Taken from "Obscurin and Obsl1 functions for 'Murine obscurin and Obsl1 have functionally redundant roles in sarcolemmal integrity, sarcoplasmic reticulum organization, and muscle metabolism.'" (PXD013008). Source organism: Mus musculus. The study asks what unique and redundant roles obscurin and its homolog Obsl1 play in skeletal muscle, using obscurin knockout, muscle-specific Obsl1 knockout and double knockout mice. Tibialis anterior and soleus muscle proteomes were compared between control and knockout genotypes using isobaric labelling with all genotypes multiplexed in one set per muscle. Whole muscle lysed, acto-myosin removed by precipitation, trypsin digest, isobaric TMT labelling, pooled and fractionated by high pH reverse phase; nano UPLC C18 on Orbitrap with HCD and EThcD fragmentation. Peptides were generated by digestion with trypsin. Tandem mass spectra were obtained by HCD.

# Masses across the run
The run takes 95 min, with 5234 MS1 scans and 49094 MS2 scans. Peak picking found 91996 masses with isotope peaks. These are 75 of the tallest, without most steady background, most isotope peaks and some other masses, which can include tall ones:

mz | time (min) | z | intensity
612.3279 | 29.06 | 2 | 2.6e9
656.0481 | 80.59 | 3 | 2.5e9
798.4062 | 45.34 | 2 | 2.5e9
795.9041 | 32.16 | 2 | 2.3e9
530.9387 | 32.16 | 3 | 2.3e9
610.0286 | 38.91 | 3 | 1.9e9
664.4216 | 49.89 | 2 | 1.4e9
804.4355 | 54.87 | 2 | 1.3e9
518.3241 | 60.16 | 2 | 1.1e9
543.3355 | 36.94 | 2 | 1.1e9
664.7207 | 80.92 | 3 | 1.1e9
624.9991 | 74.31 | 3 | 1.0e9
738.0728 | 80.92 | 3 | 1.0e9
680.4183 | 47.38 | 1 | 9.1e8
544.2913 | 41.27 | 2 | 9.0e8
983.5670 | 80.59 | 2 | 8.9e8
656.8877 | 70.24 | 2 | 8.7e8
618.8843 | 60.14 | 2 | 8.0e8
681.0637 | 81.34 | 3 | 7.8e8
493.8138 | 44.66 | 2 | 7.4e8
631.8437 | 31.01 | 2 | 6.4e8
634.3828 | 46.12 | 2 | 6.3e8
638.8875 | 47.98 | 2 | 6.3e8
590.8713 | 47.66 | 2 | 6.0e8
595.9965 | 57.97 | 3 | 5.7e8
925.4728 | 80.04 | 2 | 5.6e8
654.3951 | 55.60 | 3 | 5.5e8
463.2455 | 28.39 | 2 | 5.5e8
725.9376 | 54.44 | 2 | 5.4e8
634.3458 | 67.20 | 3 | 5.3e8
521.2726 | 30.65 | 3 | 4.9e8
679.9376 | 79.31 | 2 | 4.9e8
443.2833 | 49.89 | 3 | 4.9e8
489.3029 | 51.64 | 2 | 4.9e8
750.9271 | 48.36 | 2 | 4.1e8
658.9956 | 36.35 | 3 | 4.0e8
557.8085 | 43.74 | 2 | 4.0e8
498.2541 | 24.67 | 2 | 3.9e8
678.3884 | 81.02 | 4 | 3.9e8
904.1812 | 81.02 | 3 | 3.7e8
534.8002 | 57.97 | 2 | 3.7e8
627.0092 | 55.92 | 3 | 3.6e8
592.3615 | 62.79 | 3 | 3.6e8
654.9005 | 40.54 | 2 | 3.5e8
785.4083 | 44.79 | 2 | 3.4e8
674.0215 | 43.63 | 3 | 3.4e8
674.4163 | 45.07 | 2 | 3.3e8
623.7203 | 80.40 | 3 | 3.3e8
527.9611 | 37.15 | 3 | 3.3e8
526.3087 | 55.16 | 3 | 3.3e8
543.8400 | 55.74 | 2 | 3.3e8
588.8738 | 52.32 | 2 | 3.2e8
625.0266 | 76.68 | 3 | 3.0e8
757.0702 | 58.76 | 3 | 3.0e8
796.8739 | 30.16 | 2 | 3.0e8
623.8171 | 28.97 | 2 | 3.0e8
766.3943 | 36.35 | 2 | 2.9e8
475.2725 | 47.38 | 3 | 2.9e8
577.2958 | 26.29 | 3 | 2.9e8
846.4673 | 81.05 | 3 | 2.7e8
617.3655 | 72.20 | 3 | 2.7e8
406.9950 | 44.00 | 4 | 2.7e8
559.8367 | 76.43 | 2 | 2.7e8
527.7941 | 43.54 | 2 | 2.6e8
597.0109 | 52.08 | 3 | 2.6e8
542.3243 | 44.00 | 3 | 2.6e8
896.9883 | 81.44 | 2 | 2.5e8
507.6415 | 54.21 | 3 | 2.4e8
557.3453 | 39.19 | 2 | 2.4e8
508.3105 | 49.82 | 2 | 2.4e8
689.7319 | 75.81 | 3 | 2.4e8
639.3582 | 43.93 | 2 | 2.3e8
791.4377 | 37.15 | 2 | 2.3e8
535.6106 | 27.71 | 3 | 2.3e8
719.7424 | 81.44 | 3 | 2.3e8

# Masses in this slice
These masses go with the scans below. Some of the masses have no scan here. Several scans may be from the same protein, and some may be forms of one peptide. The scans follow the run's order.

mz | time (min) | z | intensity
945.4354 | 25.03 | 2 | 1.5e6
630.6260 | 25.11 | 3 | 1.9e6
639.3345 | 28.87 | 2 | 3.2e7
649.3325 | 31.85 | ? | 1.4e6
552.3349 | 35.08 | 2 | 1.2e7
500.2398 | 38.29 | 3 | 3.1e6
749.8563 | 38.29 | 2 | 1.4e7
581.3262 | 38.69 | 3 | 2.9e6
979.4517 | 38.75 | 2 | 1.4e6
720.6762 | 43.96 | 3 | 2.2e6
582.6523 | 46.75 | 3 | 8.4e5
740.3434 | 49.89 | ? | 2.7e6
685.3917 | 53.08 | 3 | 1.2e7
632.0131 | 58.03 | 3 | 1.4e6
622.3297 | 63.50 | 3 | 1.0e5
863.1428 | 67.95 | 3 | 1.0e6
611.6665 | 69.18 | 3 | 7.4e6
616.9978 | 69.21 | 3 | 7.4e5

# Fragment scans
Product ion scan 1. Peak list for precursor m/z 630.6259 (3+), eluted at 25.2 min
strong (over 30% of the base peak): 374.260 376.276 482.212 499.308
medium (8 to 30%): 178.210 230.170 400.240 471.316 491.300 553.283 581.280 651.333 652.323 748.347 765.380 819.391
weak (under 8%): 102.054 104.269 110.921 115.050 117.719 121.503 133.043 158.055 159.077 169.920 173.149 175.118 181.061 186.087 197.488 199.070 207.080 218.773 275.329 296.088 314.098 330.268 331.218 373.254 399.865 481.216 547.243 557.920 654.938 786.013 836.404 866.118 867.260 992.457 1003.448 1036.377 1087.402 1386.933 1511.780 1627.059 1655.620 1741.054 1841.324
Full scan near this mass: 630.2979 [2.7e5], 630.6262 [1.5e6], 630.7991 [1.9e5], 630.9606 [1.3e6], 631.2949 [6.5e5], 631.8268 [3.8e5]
Proposed peptide: (tmt)-TC(triox)VADESAANC(cam)DK(tmt)
Confidence: very likely, 90%
Source protein: Albumin (Alb, P07724)
Interpreted peaks:
482.212,b2+
376.276,y1+
581.280,b3+
230.170,cleaved tag
491.300,y2+
651.333,y3+
553.283,a3+
765.380,y4+
652.323,b4+
819.391,y5-NH3+
748.347,y4-NH3+
331.218,b1+
102.054,immonium E
133.043,immonium C(cam)

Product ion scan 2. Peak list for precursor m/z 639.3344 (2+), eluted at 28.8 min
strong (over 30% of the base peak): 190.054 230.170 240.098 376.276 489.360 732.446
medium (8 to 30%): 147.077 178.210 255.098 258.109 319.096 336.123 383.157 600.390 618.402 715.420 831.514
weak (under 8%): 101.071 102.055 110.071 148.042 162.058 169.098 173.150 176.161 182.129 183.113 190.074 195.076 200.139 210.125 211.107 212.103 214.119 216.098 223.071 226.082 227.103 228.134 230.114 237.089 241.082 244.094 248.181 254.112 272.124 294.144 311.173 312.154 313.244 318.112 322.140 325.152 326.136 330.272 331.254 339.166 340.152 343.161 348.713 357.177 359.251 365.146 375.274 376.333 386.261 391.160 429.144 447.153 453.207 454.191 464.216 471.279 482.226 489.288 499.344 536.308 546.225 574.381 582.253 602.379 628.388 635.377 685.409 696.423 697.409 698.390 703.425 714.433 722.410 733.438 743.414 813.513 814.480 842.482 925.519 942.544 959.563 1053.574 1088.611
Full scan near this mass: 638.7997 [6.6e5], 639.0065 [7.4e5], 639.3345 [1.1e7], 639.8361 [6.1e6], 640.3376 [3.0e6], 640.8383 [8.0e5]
Proposed peptide: (ac)-M(ox)EQVNELK(tmt)
Confidence: near certain, 99%
Source protein: Stress-induced-phosphoprotein 1 (Stip1, Q60864)
Interpreted peaks:
190.054,b1+
376.276,y1+
732.446,y4+
489.360,y2+
240.098,internal EQ-H2O
230.170,cleaved tag
258.109,internal EQ
831.514,y5+
618.402,y3+
255.098,b2-CH4SO+
319.096,b2+
383.157,b3-CH4SO+
600.390,y3-H2O+
715.420,y4-NH3+
162.058,a1+
244.094,internal NE
447.153,b3+
200.139,internal QV-CO
942.544,y6-NH3+
482.226,b4-CH4SO+
357.177,internal EQV
102.055,immonium E
325.152,internal VNE-H2O
1088.611,y7+
814.480,y5-NH3+
714.433,y4-H2O+
214.119,internal VN
343.161,internal VNE
429.144,b3-H2O+
339.166,internal EQV-H2O
546.225,b4+
216.098,internal NE-CO
226.082,internal NE-H2O
228.134,internal QV
101.071,immonium Q
359.251,y1-NH3+
471.279,y6-H2O++
230.114,internal EQ-CO

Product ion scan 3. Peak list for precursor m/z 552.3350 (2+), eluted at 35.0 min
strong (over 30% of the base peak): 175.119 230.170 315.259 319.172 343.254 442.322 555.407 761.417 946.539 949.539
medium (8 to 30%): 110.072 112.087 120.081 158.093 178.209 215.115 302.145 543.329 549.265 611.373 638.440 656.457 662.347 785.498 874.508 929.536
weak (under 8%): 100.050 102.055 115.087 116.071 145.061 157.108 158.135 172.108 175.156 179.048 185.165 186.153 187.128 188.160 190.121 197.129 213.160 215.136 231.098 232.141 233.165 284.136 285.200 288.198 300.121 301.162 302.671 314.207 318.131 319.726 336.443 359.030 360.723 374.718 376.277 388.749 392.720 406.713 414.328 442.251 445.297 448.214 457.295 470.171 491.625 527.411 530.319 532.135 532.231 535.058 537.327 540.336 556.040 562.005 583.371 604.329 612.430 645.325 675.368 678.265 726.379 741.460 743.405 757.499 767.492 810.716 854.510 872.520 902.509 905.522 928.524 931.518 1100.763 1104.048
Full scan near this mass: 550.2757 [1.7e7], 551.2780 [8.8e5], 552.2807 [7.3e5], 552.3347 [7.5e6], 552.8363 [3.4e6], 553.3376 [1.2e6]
Proposed peptide: (tmt)-IVITDTGR
Confidence: toss-up, 45%
Lower-ranked matches: (tmt)-LVLTASDR [long shot, 25%]
Interpreted peaks, assuming the first:
230.170,cleaved tag
343.254,b1+
761.417,y7+
442.322,b2+
315.259,a1+
555.407,b3+
175.119,y1+
158.093,y1-NH3+
656.457,b4+
662.347,y6+
638.440,b4-H2O+
549.265,y5+
215.115,y2-NH3+
543.329,p-H2O++
112.087,immonium R-NH3
232.141,y2+
213.160,internal VI
414.328,a2+
872.520,b6+
448.214,y4+
527.411,a3+
318.131,internal TDT
743.405,y7-H2O+
532.231,y5-NH3+
185.165,internal VI-CO
645.325,y6-NH3+
314.207,internal VIT
157.108,y1-H2O+
300.121,internal TDT-H2O
854.510,b6-H2O+

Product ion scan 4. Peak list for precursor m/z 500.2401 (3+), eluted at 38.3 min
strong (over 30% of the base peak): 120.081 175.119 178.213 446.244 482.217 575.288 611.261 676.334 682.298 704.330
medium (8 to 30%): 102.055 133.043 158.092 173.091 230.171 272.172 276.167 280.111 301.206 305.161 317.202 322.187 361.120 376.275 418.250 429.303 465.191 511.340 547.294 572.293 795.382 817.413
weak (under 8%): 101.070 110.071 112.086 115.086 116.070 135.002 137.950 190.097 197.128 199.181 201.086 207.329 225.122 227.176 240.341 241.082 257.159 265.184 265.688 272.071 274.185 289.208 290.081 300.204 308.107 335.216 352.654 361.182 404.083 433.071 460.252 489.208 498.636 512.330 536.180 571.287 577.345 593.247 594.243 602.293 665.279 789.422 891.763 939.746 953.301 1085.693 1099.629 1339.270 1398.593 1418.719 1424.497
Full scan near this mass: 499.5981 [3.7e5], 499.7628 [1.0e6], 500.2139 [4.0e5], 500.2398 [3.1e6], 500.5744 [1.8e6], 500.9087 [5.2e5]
Proposed peptide: (tmt)-SEEELAEC(cam)FR
Confidence: near certain, 99%
Source protein: Troponin C, skeletal muscle (Tnnc2, P20801)
Interpreted peaks:
704.330,b4+
575.288,b3+
175.119,y1+
682.298,y5+
611.261,y4+
676.334,a4+
446.244,b2+
482.217,y3+
120.081,immonium F
547.294,a3+
230.171,cleaved tag
102.055,immonium E
305.161,y2-NH3+
322.187,y2+
280.111,internal C(cam)F-CO
465.191,y3-NH3+
317.202,b1+
133.043,immonium C(cam)
418.250,a2+
158.092,y1-NH3+
817.413,b5+
795.382,y6+
173.091,internal AE-CO
361.120,internal AEC(cam)
593.247,y4-H2O+
308.107,internal C(cam)F
290.081,internal EC(cam)
272.071,internal EC(cam)-H2O
789.422,a5+
201.086,internal AE
112.086,immonium R-NH3
289.208,a1+

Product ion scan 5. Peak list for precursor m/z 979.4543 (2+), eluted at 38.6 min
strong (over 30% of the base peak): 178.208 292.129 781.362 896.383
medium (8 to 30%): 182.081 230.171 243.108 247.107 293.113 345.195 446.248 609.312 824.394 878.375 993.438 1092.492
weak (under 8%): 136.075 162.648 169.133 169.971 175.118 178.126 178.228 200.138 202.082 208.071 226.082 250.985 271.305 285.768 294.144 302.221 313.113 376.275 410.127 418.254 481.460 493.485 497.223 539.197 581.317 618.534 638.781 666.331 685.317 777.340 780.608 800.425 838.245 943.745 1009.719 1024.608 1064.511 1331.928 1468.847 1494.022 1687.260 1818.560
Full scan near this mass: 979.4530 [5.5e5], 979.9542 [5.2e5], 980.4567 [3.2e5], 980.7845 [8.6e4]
Proposed peptide: (tmt)-DTYGDDPVSNQNIQY
Confidence: near certain, 99%
Source protein: [Pyruvate dehydrogenase (acetyl-transferring)] kinase isozyme 2, mitochondrial (Pdk2, Q9JK42)
Interpreted peaks:
896.383,b6+
781.362,b5+
292.129,y2-H2O+
345.195,b1+
230.171,cleaved tag
446.248,b2+
243.108,internal NQ
993.438,b7+
609.312,b3+
1092.492,b8+
878.375,b6-H2O+
293.113,y2-NH3+
182.081,y1+
1064.511,a8+
136.075,immonium Y
418.254,a2+
666.331,b4+
202.082,internal SN
581.317,a3+

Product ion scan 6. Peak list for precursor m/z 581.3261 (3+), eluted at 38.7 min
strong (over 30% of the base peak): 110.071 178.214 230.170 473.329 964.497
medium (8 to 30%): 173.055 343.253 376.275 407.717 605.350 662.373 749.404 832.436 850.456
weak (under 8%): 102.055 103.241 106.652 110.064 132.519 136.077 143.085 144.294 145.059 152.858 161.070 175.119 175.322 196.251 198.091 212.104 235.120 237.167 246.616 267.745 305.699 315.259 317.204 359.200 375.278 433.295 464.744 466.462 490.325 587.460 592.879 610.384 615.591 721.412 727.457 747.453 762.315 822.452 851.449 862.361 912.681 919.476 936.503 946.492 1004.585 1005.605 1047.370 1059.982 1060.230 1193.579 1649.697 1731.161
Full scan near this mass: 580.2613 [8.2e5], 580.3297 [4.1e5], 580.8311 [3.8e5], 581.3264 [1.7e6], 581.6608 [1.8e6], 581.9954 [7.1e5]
Proposed peptide: (tmt)-IFDGSTNPAHPK(tmt)
Confidence: near certain, 99%
Source protein: [Pyruvate dehydrogenase (acetyl-transferring)] kinase isozyme 2, mitochondrial (Pdk2, Q9JK42)
Interpreted peaks:
473.329,y2+
110.071,immonium H
230.170,cleaved tag
964.497,b7+
376.275,y1+
605.350,b3+
662.373,b4+
173.055,internal DG
343.253,b1+
749.404,b5+
850.456,b6+
832.436,b6-H2O+
490.325,b2+
315.259,a1+
305.699,y3++
610.384,y3+
822.452,a6+
237.167,y2++
721.412,a5+
936.503,a7+
235.120,internal HP
212.104,internal NP
946.492,b7-H2O+
145.059,internal GS

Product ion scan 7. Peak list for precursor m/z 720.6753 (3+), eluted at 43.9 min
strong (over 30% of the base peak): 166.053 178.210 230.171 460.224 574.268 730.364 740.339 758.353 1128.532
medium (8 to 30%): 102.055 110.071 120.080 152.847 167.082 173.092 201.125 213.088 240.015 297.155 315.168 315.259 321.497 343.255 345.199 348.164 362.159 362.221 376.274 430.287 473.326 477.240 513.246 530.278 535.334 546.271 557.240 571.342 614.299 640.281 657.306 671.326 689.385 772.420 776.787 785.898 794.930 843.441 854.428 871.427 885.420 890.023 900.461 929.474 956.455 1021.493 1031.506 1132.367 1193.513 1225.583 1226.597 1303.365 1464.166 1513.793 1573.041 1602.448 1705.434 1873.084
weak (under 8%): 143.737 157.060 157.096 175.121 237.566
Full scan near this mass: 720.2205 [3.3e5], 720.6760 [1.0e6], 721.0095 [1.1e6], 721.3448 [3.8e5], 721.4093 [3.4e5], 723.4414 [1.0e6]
Proposed peptide: (tmt)-DDNPSLPPFERPEAEAM(ox)
Confidence: likely, 80%
Source protein: Albumin (Alb, P07724), if the peptide is right
Interpreted peaks:
574.268,b3+
230.171,cleaved tag
460.224,b2+
740.339,b5-H2O+
758.353,b5+
1128.532,y10-CH4SO+
166.053,y1+
1226.597,y11-CH4SO+ isotope
1225.583,y11-CH4SO+
546.271,a3+
557.240,b3-NH3+
671.326,b4+
345.199,b1+
173.092,y2-CH4SO+
120.080,immonium F
102.055,immonium E

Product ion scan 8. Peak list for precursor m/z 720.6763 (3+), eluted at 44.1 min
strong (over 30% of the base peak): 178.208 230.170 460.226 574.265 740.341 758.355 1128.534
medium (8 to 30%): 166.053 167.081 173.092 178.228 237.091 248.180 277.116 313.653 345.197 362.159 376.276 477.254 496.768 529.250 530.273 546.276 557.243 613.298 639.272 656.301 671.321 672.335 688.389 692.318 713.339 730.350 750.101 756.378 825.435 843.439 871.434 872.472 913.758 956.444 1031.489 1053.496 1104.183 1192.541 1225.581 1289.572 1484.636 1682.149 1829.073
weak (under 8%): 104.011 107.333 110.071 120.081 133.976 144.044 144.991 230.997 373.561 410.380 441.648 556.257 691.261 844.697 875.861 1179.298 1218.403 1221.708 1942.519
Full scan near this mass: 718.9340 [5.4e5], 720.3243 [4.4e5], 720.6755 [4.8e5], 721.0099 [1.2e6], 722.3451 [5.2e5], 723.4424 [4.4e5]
Proposed peptide: (tmt)-DDNPSLPPFERPEAEAM(ox)
Confidence: near certain, 99%
Source protein: Albumin (Alb, P07724)
Interpreted peaks:
574.265,b3+
460.226,b2+
740.341,b5-H2O+
758.355,b5+
1128.534,y10-CH4SO+
230.170,cleaved tag
166.053,y1+
1225.581,y11-CH4SO+
843.439,a6+
671.321,b4+
345.197,b1+
530.273,internal PFER
173.092,y2-CH4SO+
546.276,a3+
1192.541,y10+
557.243,b3-NH3+
237.091,y2+
871.434,b6+
1289.572,y11+
556.257,b3-H2O+
120.081,immonium F

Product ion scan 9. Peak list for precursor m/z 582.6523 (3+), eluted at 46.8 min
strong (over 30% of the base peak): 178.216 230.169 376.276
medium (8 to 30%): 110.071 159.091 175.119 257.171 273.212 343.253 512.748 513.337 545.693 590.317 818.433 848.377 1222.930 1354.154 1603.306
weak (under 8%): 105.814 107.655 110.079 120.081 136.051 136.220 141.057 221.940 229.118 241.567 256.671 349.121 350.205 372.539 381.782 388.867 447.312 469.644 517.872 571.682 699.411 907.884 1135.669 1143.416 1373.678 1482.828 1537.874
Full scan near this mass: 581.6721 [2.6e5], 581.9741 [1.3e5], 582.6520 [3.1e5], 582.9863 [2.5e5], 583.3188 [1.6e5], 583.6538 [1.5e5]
Proposed peptide: (tmt)-ISC(cam)IDQTWHK(tmt)
Confidence: near certain, 99%
Source protein: Nebulin-related-anchoring protein (Nrap, Q80XB4)
Interpreted peaks:
376.276,y1+
230.169,cleaved tag
110.071,immonium H
818.433,b5+
159.091,immonium W
513.337,y2+
590.317,b3+
257.171,y2++
343.253,b1+
699.411,y3+
350.205,y3++

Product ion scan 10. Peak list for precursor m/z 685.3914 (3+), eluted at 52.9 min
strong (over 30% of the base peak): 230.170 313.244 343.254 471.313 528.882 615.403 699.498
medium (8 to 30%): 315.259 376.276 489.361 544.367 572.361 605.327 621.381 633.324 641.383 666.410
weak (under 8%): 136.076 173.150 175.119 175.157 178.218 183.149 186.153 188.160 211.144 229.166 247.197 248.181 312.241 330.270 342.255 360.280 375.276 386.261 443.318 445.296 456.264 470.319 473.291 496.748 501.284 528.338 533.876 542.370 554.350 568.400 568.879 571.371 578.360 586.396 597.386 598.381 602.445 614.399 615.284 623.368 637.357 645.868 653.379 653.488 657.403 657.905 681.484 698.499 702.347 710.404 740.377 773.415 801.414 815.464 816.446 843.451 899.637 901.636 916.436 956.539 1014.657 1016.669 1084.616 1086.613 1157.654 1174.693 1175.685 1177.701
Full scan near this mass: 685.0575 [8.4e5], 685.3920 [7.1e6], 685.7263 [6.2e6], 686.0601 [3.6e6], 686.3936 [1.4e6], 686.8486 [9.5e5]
Proposed peptide: (tmt)-LQTC(triox)C(cam)DK(tmt)PLLK(tmt)
Confidence: very likely, 90%
Source protein: Albumin (Alb, P07724)
Interpreted peaks:
230.170,cleaved tag
699.498,y4+
471.313,b2+
343.254,b1+
528.882,y5++
376.276,y1+
572.361,b3+
666.410,y7++
489.361,y2+
315.259,a1+
544.367,a3+
633.324,internal C(cam)DK(tmt)
586.396,y6++
602.445,y3+
473.291,internal DK(tmt)
443.318,a2+
554.350,b3-H2O+
445.296,internal DK(tmt)-CO
211.144,internal PL
183.149,internal PL-CO
657.905,y7-H2O++ isotope
657.403,y7-H2O++
681.484,y4-H2O+
568.400,internal K(tmt)PL

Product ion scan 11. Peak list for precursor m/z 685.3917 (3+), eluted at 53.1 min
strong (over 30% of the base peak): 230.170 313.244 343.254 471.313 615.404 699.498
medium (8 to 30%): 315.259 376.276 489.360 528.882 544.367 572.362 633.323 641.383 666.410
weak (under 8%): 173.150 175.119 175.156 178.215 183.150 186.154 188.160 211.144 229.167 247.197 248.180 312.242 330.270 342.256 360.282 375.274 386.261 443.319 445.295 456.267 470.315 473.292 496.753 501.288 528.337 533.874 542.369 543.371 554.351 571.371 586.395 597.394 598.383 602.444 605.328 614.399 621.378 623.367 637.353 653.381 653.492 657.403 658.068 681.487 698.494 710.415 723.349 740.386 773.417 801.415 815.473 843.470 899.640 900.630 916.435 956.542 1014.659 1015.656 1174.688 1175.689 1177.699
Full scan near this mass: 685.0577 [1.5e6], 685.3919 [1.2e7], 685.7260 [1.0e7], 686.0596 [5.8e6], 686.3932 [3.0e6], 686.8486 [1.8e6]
Same precursor as scan 10 and at about the same time. Recurring here: scan 10's b3+, y1+, y2+, y3+, y4+, y5++, y6++ and y7++.
Proposed peptide: (tmt)-LQTC(triox)C(cam)DK(tmt)PLLK(tmt)
Confidence: very likely, 90%
Source protein: Albumin (Alb, P07724)
Interpreted peaks:
230.170,cleaved tag
699.498,y4+
471.313,b2+
343.254,b1+
528.882,y5++
376.276,y1+
572.362,b3+
666.410,y7++
489.360,y2+
315.259,a1+
633.323,internal C(cam)DK(tmt)
544.367,a3+
602.444,y3+
473.292,internal DK(tmt)
443.319,a2+
586.395,y6++
554.351,b3-H2O+
211.144,internal PL
445.295,internal DK(tmt)-CO
183.150,internal PL-CO
657.403,y7-H2O++
681.487,y4-H2O+
723.349,b4+

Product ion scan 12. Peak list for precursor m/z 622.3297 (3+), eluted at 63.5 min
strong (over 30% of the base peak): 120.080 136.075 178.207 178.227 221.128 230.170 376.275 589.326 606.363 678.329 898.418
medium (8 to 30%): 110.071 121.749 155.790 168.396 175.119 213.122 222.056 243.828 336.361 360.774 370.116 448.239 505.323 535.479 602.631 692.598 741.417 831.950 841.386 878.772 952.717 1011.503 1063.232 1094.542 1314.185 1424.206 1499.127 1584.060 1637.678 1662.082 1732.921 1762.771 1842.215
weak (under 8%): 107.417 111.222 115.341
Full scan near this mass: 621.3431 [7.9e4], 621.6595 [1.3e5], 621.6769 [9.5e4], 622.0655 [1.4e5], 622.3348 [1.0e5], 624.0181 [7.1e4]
Proposed peptide: (tmt)-W(diox)TEYGLTFTEK(tmt)
Confidence: very likely, 90%
Source protein: Non-selective voltage-gated ion channel VDAC1 (Vdac1, Q60932)
Interpreted peaks:
230.170,cleaved tag
120.080,immonium F
376.275,y1+
898.418,b5+
136.075,immonium Y
678.329,b3+
606.363,y3+
448.239,b1+
505.323,y2+
1094.542,b7-H2O+
841.386,b4+
1011.503,b6+

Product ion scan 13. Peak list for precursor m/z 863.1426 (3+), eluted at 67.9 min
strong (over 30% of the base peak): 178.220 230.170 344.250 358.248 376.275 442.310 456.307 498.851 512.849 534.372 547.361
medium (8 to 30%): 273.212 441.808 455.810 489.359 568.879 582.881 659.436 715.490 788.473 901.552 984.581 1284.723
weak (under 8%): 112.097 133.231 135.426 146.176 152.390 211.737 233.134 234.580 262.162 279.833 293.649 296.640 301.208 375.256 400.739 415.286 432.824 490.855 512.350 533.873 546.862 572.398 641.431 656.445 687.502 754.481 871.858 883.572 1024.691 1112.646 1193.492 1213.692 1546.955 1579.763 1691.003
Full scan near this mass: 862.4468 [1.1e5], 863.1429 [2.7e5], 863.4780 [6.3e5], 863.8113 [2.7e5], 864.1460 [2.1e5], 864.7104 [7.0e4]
Proposed peptide: no peptide assigned

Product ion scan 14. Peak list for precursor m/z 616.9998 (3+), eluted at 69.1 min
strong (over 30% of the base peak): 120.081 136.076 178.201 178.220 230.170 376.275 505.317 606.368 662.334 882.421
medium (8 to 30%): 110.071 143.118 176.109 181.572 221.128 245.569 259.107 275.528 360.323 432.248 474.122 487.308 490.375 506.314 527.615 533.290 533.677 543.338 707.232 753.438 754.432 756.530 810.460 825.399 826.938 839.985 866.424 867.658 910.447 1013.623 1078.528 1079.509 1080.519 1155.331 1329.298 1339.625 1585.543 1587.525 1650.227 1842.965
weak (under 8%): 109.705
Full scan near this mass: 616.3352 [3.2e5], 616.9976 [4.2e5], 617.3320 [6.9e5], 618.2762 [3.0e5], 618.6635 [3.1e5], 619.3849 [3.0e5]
Compared with scan 12, this peptide measures about 15.99 Da lighter. The peaks in common include scan 12's y1+, y2+ and y3+. Shifted by that mass: scan 12's b1+ to 432.248, b3+ to 662.334, b4+ to 825.399, b5+ to 882.421.
Proposed peptide: (tmt)-W(ox)TEYGLTFTEK(tmt)
Confidence: very likely, 90%
Source protein: Non-selective voltage-gated ion channel VDAC1 (Vdac1, Q60932)
Interpreted peaks:
230.170,cleaved tag
120.081,immonium F
882.421,b5+
376.275,y1+
606.368,y3+
505.317,y2+
662.334,b3+
136.076,immonium Y
825.399,b4+
753.438,y4+
432.248,b1+
487.308,y2-H2O+
1078.528,b7-H2O+
533.290,b2+

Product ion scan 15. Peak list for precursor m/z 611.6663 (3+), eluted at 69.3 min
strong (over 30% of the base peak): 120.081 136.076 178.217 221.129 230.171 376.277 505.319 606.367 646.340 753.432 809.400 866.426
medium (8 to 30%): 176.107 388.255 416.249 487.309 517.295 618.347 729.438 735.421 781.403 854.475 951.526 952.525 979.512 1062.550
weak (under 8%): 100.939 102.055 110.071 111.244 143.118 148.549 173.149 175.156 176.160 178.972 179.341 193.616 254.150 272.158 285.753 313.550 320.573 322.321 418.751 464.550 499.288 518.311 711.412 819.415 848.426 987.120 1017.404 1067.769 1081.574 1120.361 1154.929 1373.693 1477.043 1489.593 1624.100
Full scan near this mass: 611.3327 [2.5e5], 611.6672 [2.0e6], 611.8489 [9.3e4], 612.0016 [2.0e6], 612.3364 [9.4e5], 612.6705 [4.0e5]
Relative to scan 14, this peptide measures about 16.00 Da lighter. Recurring here: scan 14's y1+, y2+, y3+ and y4+. Shifted by that mass: scan 14's b1+ to 416.249, b2+ to 517.295, b3+ to 646.340, b4+ to 809.400, b5+ to 866.426.
Proposed peptide: (tmt)-WTEYGLTFTEK(tmt)
Confidence: near certain, 99%
Source protein: Non-selective voltage-gated ion channel VDAC1 (Vdac1, Q60932)
Interpreted peaks:
120.081,immonium F
866.426,b5+
606.367,y3+
646.340,b3+
376.277,y1+
230.171,cleaved tag
505.319,y2+
136.076,immonium Y
753.432,y4+
809.400,b4+
416.249,b1+
618.347,a3+
517.295,b2+
1062.550,b7-H2O+
979.512,b6+
487.309,y2-H2O+
388.255,a1+
735.421,y4-H2O+
854.475,y5+
254.150,internal GLT-H2O
499.288,b2-H2O+
848.426,b5-H2O+
102.055,immonium E
272.158,internal GLT

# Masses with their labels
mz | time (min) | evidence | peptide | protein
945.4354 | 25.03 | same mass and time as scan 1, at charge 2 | (tmt)-TC(triox)VADESAANC(cam)DK(tmt) | Alb
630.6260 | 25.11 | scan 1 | (tmt)-TC(triox)VADESAANC(cam)DK(tmt) | Alb
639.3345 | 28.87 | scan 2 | (ac)-M(ox)EQVNELK(tmt) | Stip1
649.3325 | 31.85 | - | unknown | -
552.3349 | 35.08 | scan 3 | (tmt)-IVITDTGR (only a guess) | -
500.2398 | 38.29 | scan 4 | (tmt)-SEEELAEC(cam)FR | Tnnc2
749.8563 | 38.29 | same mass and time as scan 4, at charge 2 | (tmt)-SEEELAEC(cam)FR | Tnnc2
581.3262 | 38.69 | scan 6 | (tmt)-IFDGSTNPAHPK(tmt) | Pdk2
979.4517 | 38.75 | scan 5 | (tmt)-DTYGDDPVSNQNIQY | Pdk2
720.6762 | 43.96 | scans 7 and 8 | (tmt)-DDNPSLPPFERPEAEAM(ox) | Alb
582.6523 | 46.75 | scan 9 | (tmt)-ISC(cam)IDQTWHK(tmt) | Nrap
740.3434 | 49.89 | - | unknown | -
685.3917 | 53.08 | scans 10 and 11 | (tmt)-LQTC(triox)C(cam)DK(tmt)PLLK(tmt) | Alb
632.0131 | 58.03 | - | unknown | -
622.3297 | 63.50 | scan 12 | (tmt)-W(diox)TEYGLTFTEK(tmt) | Vdac1
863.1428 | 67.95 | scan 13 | unknown | -
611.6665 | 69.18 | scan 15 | (tmt)-WTEYGLTFTEK(tmt) | Vdac1
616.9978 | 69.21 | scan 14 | (tmt)-W(ox)TEYGLTFTEK(tmt) | Vdac1

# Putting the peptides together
- Scans 1, 8, 10 and 11: 3 peptides of Albumin (Alb, P07724). These scans cover residues 76-88, 131-147 and 299-309 of its 608 residues. Scan 7 may belong here too.
- Scans 5 and 6: 2 peptides of [Pyruvate dehydrogenase (acetyl-transferring)] kinase isozyme 2, mitochondrial (Pdk2, Q9JK42). These scans cover residues 139-153 and 175-186 of its 407 residues.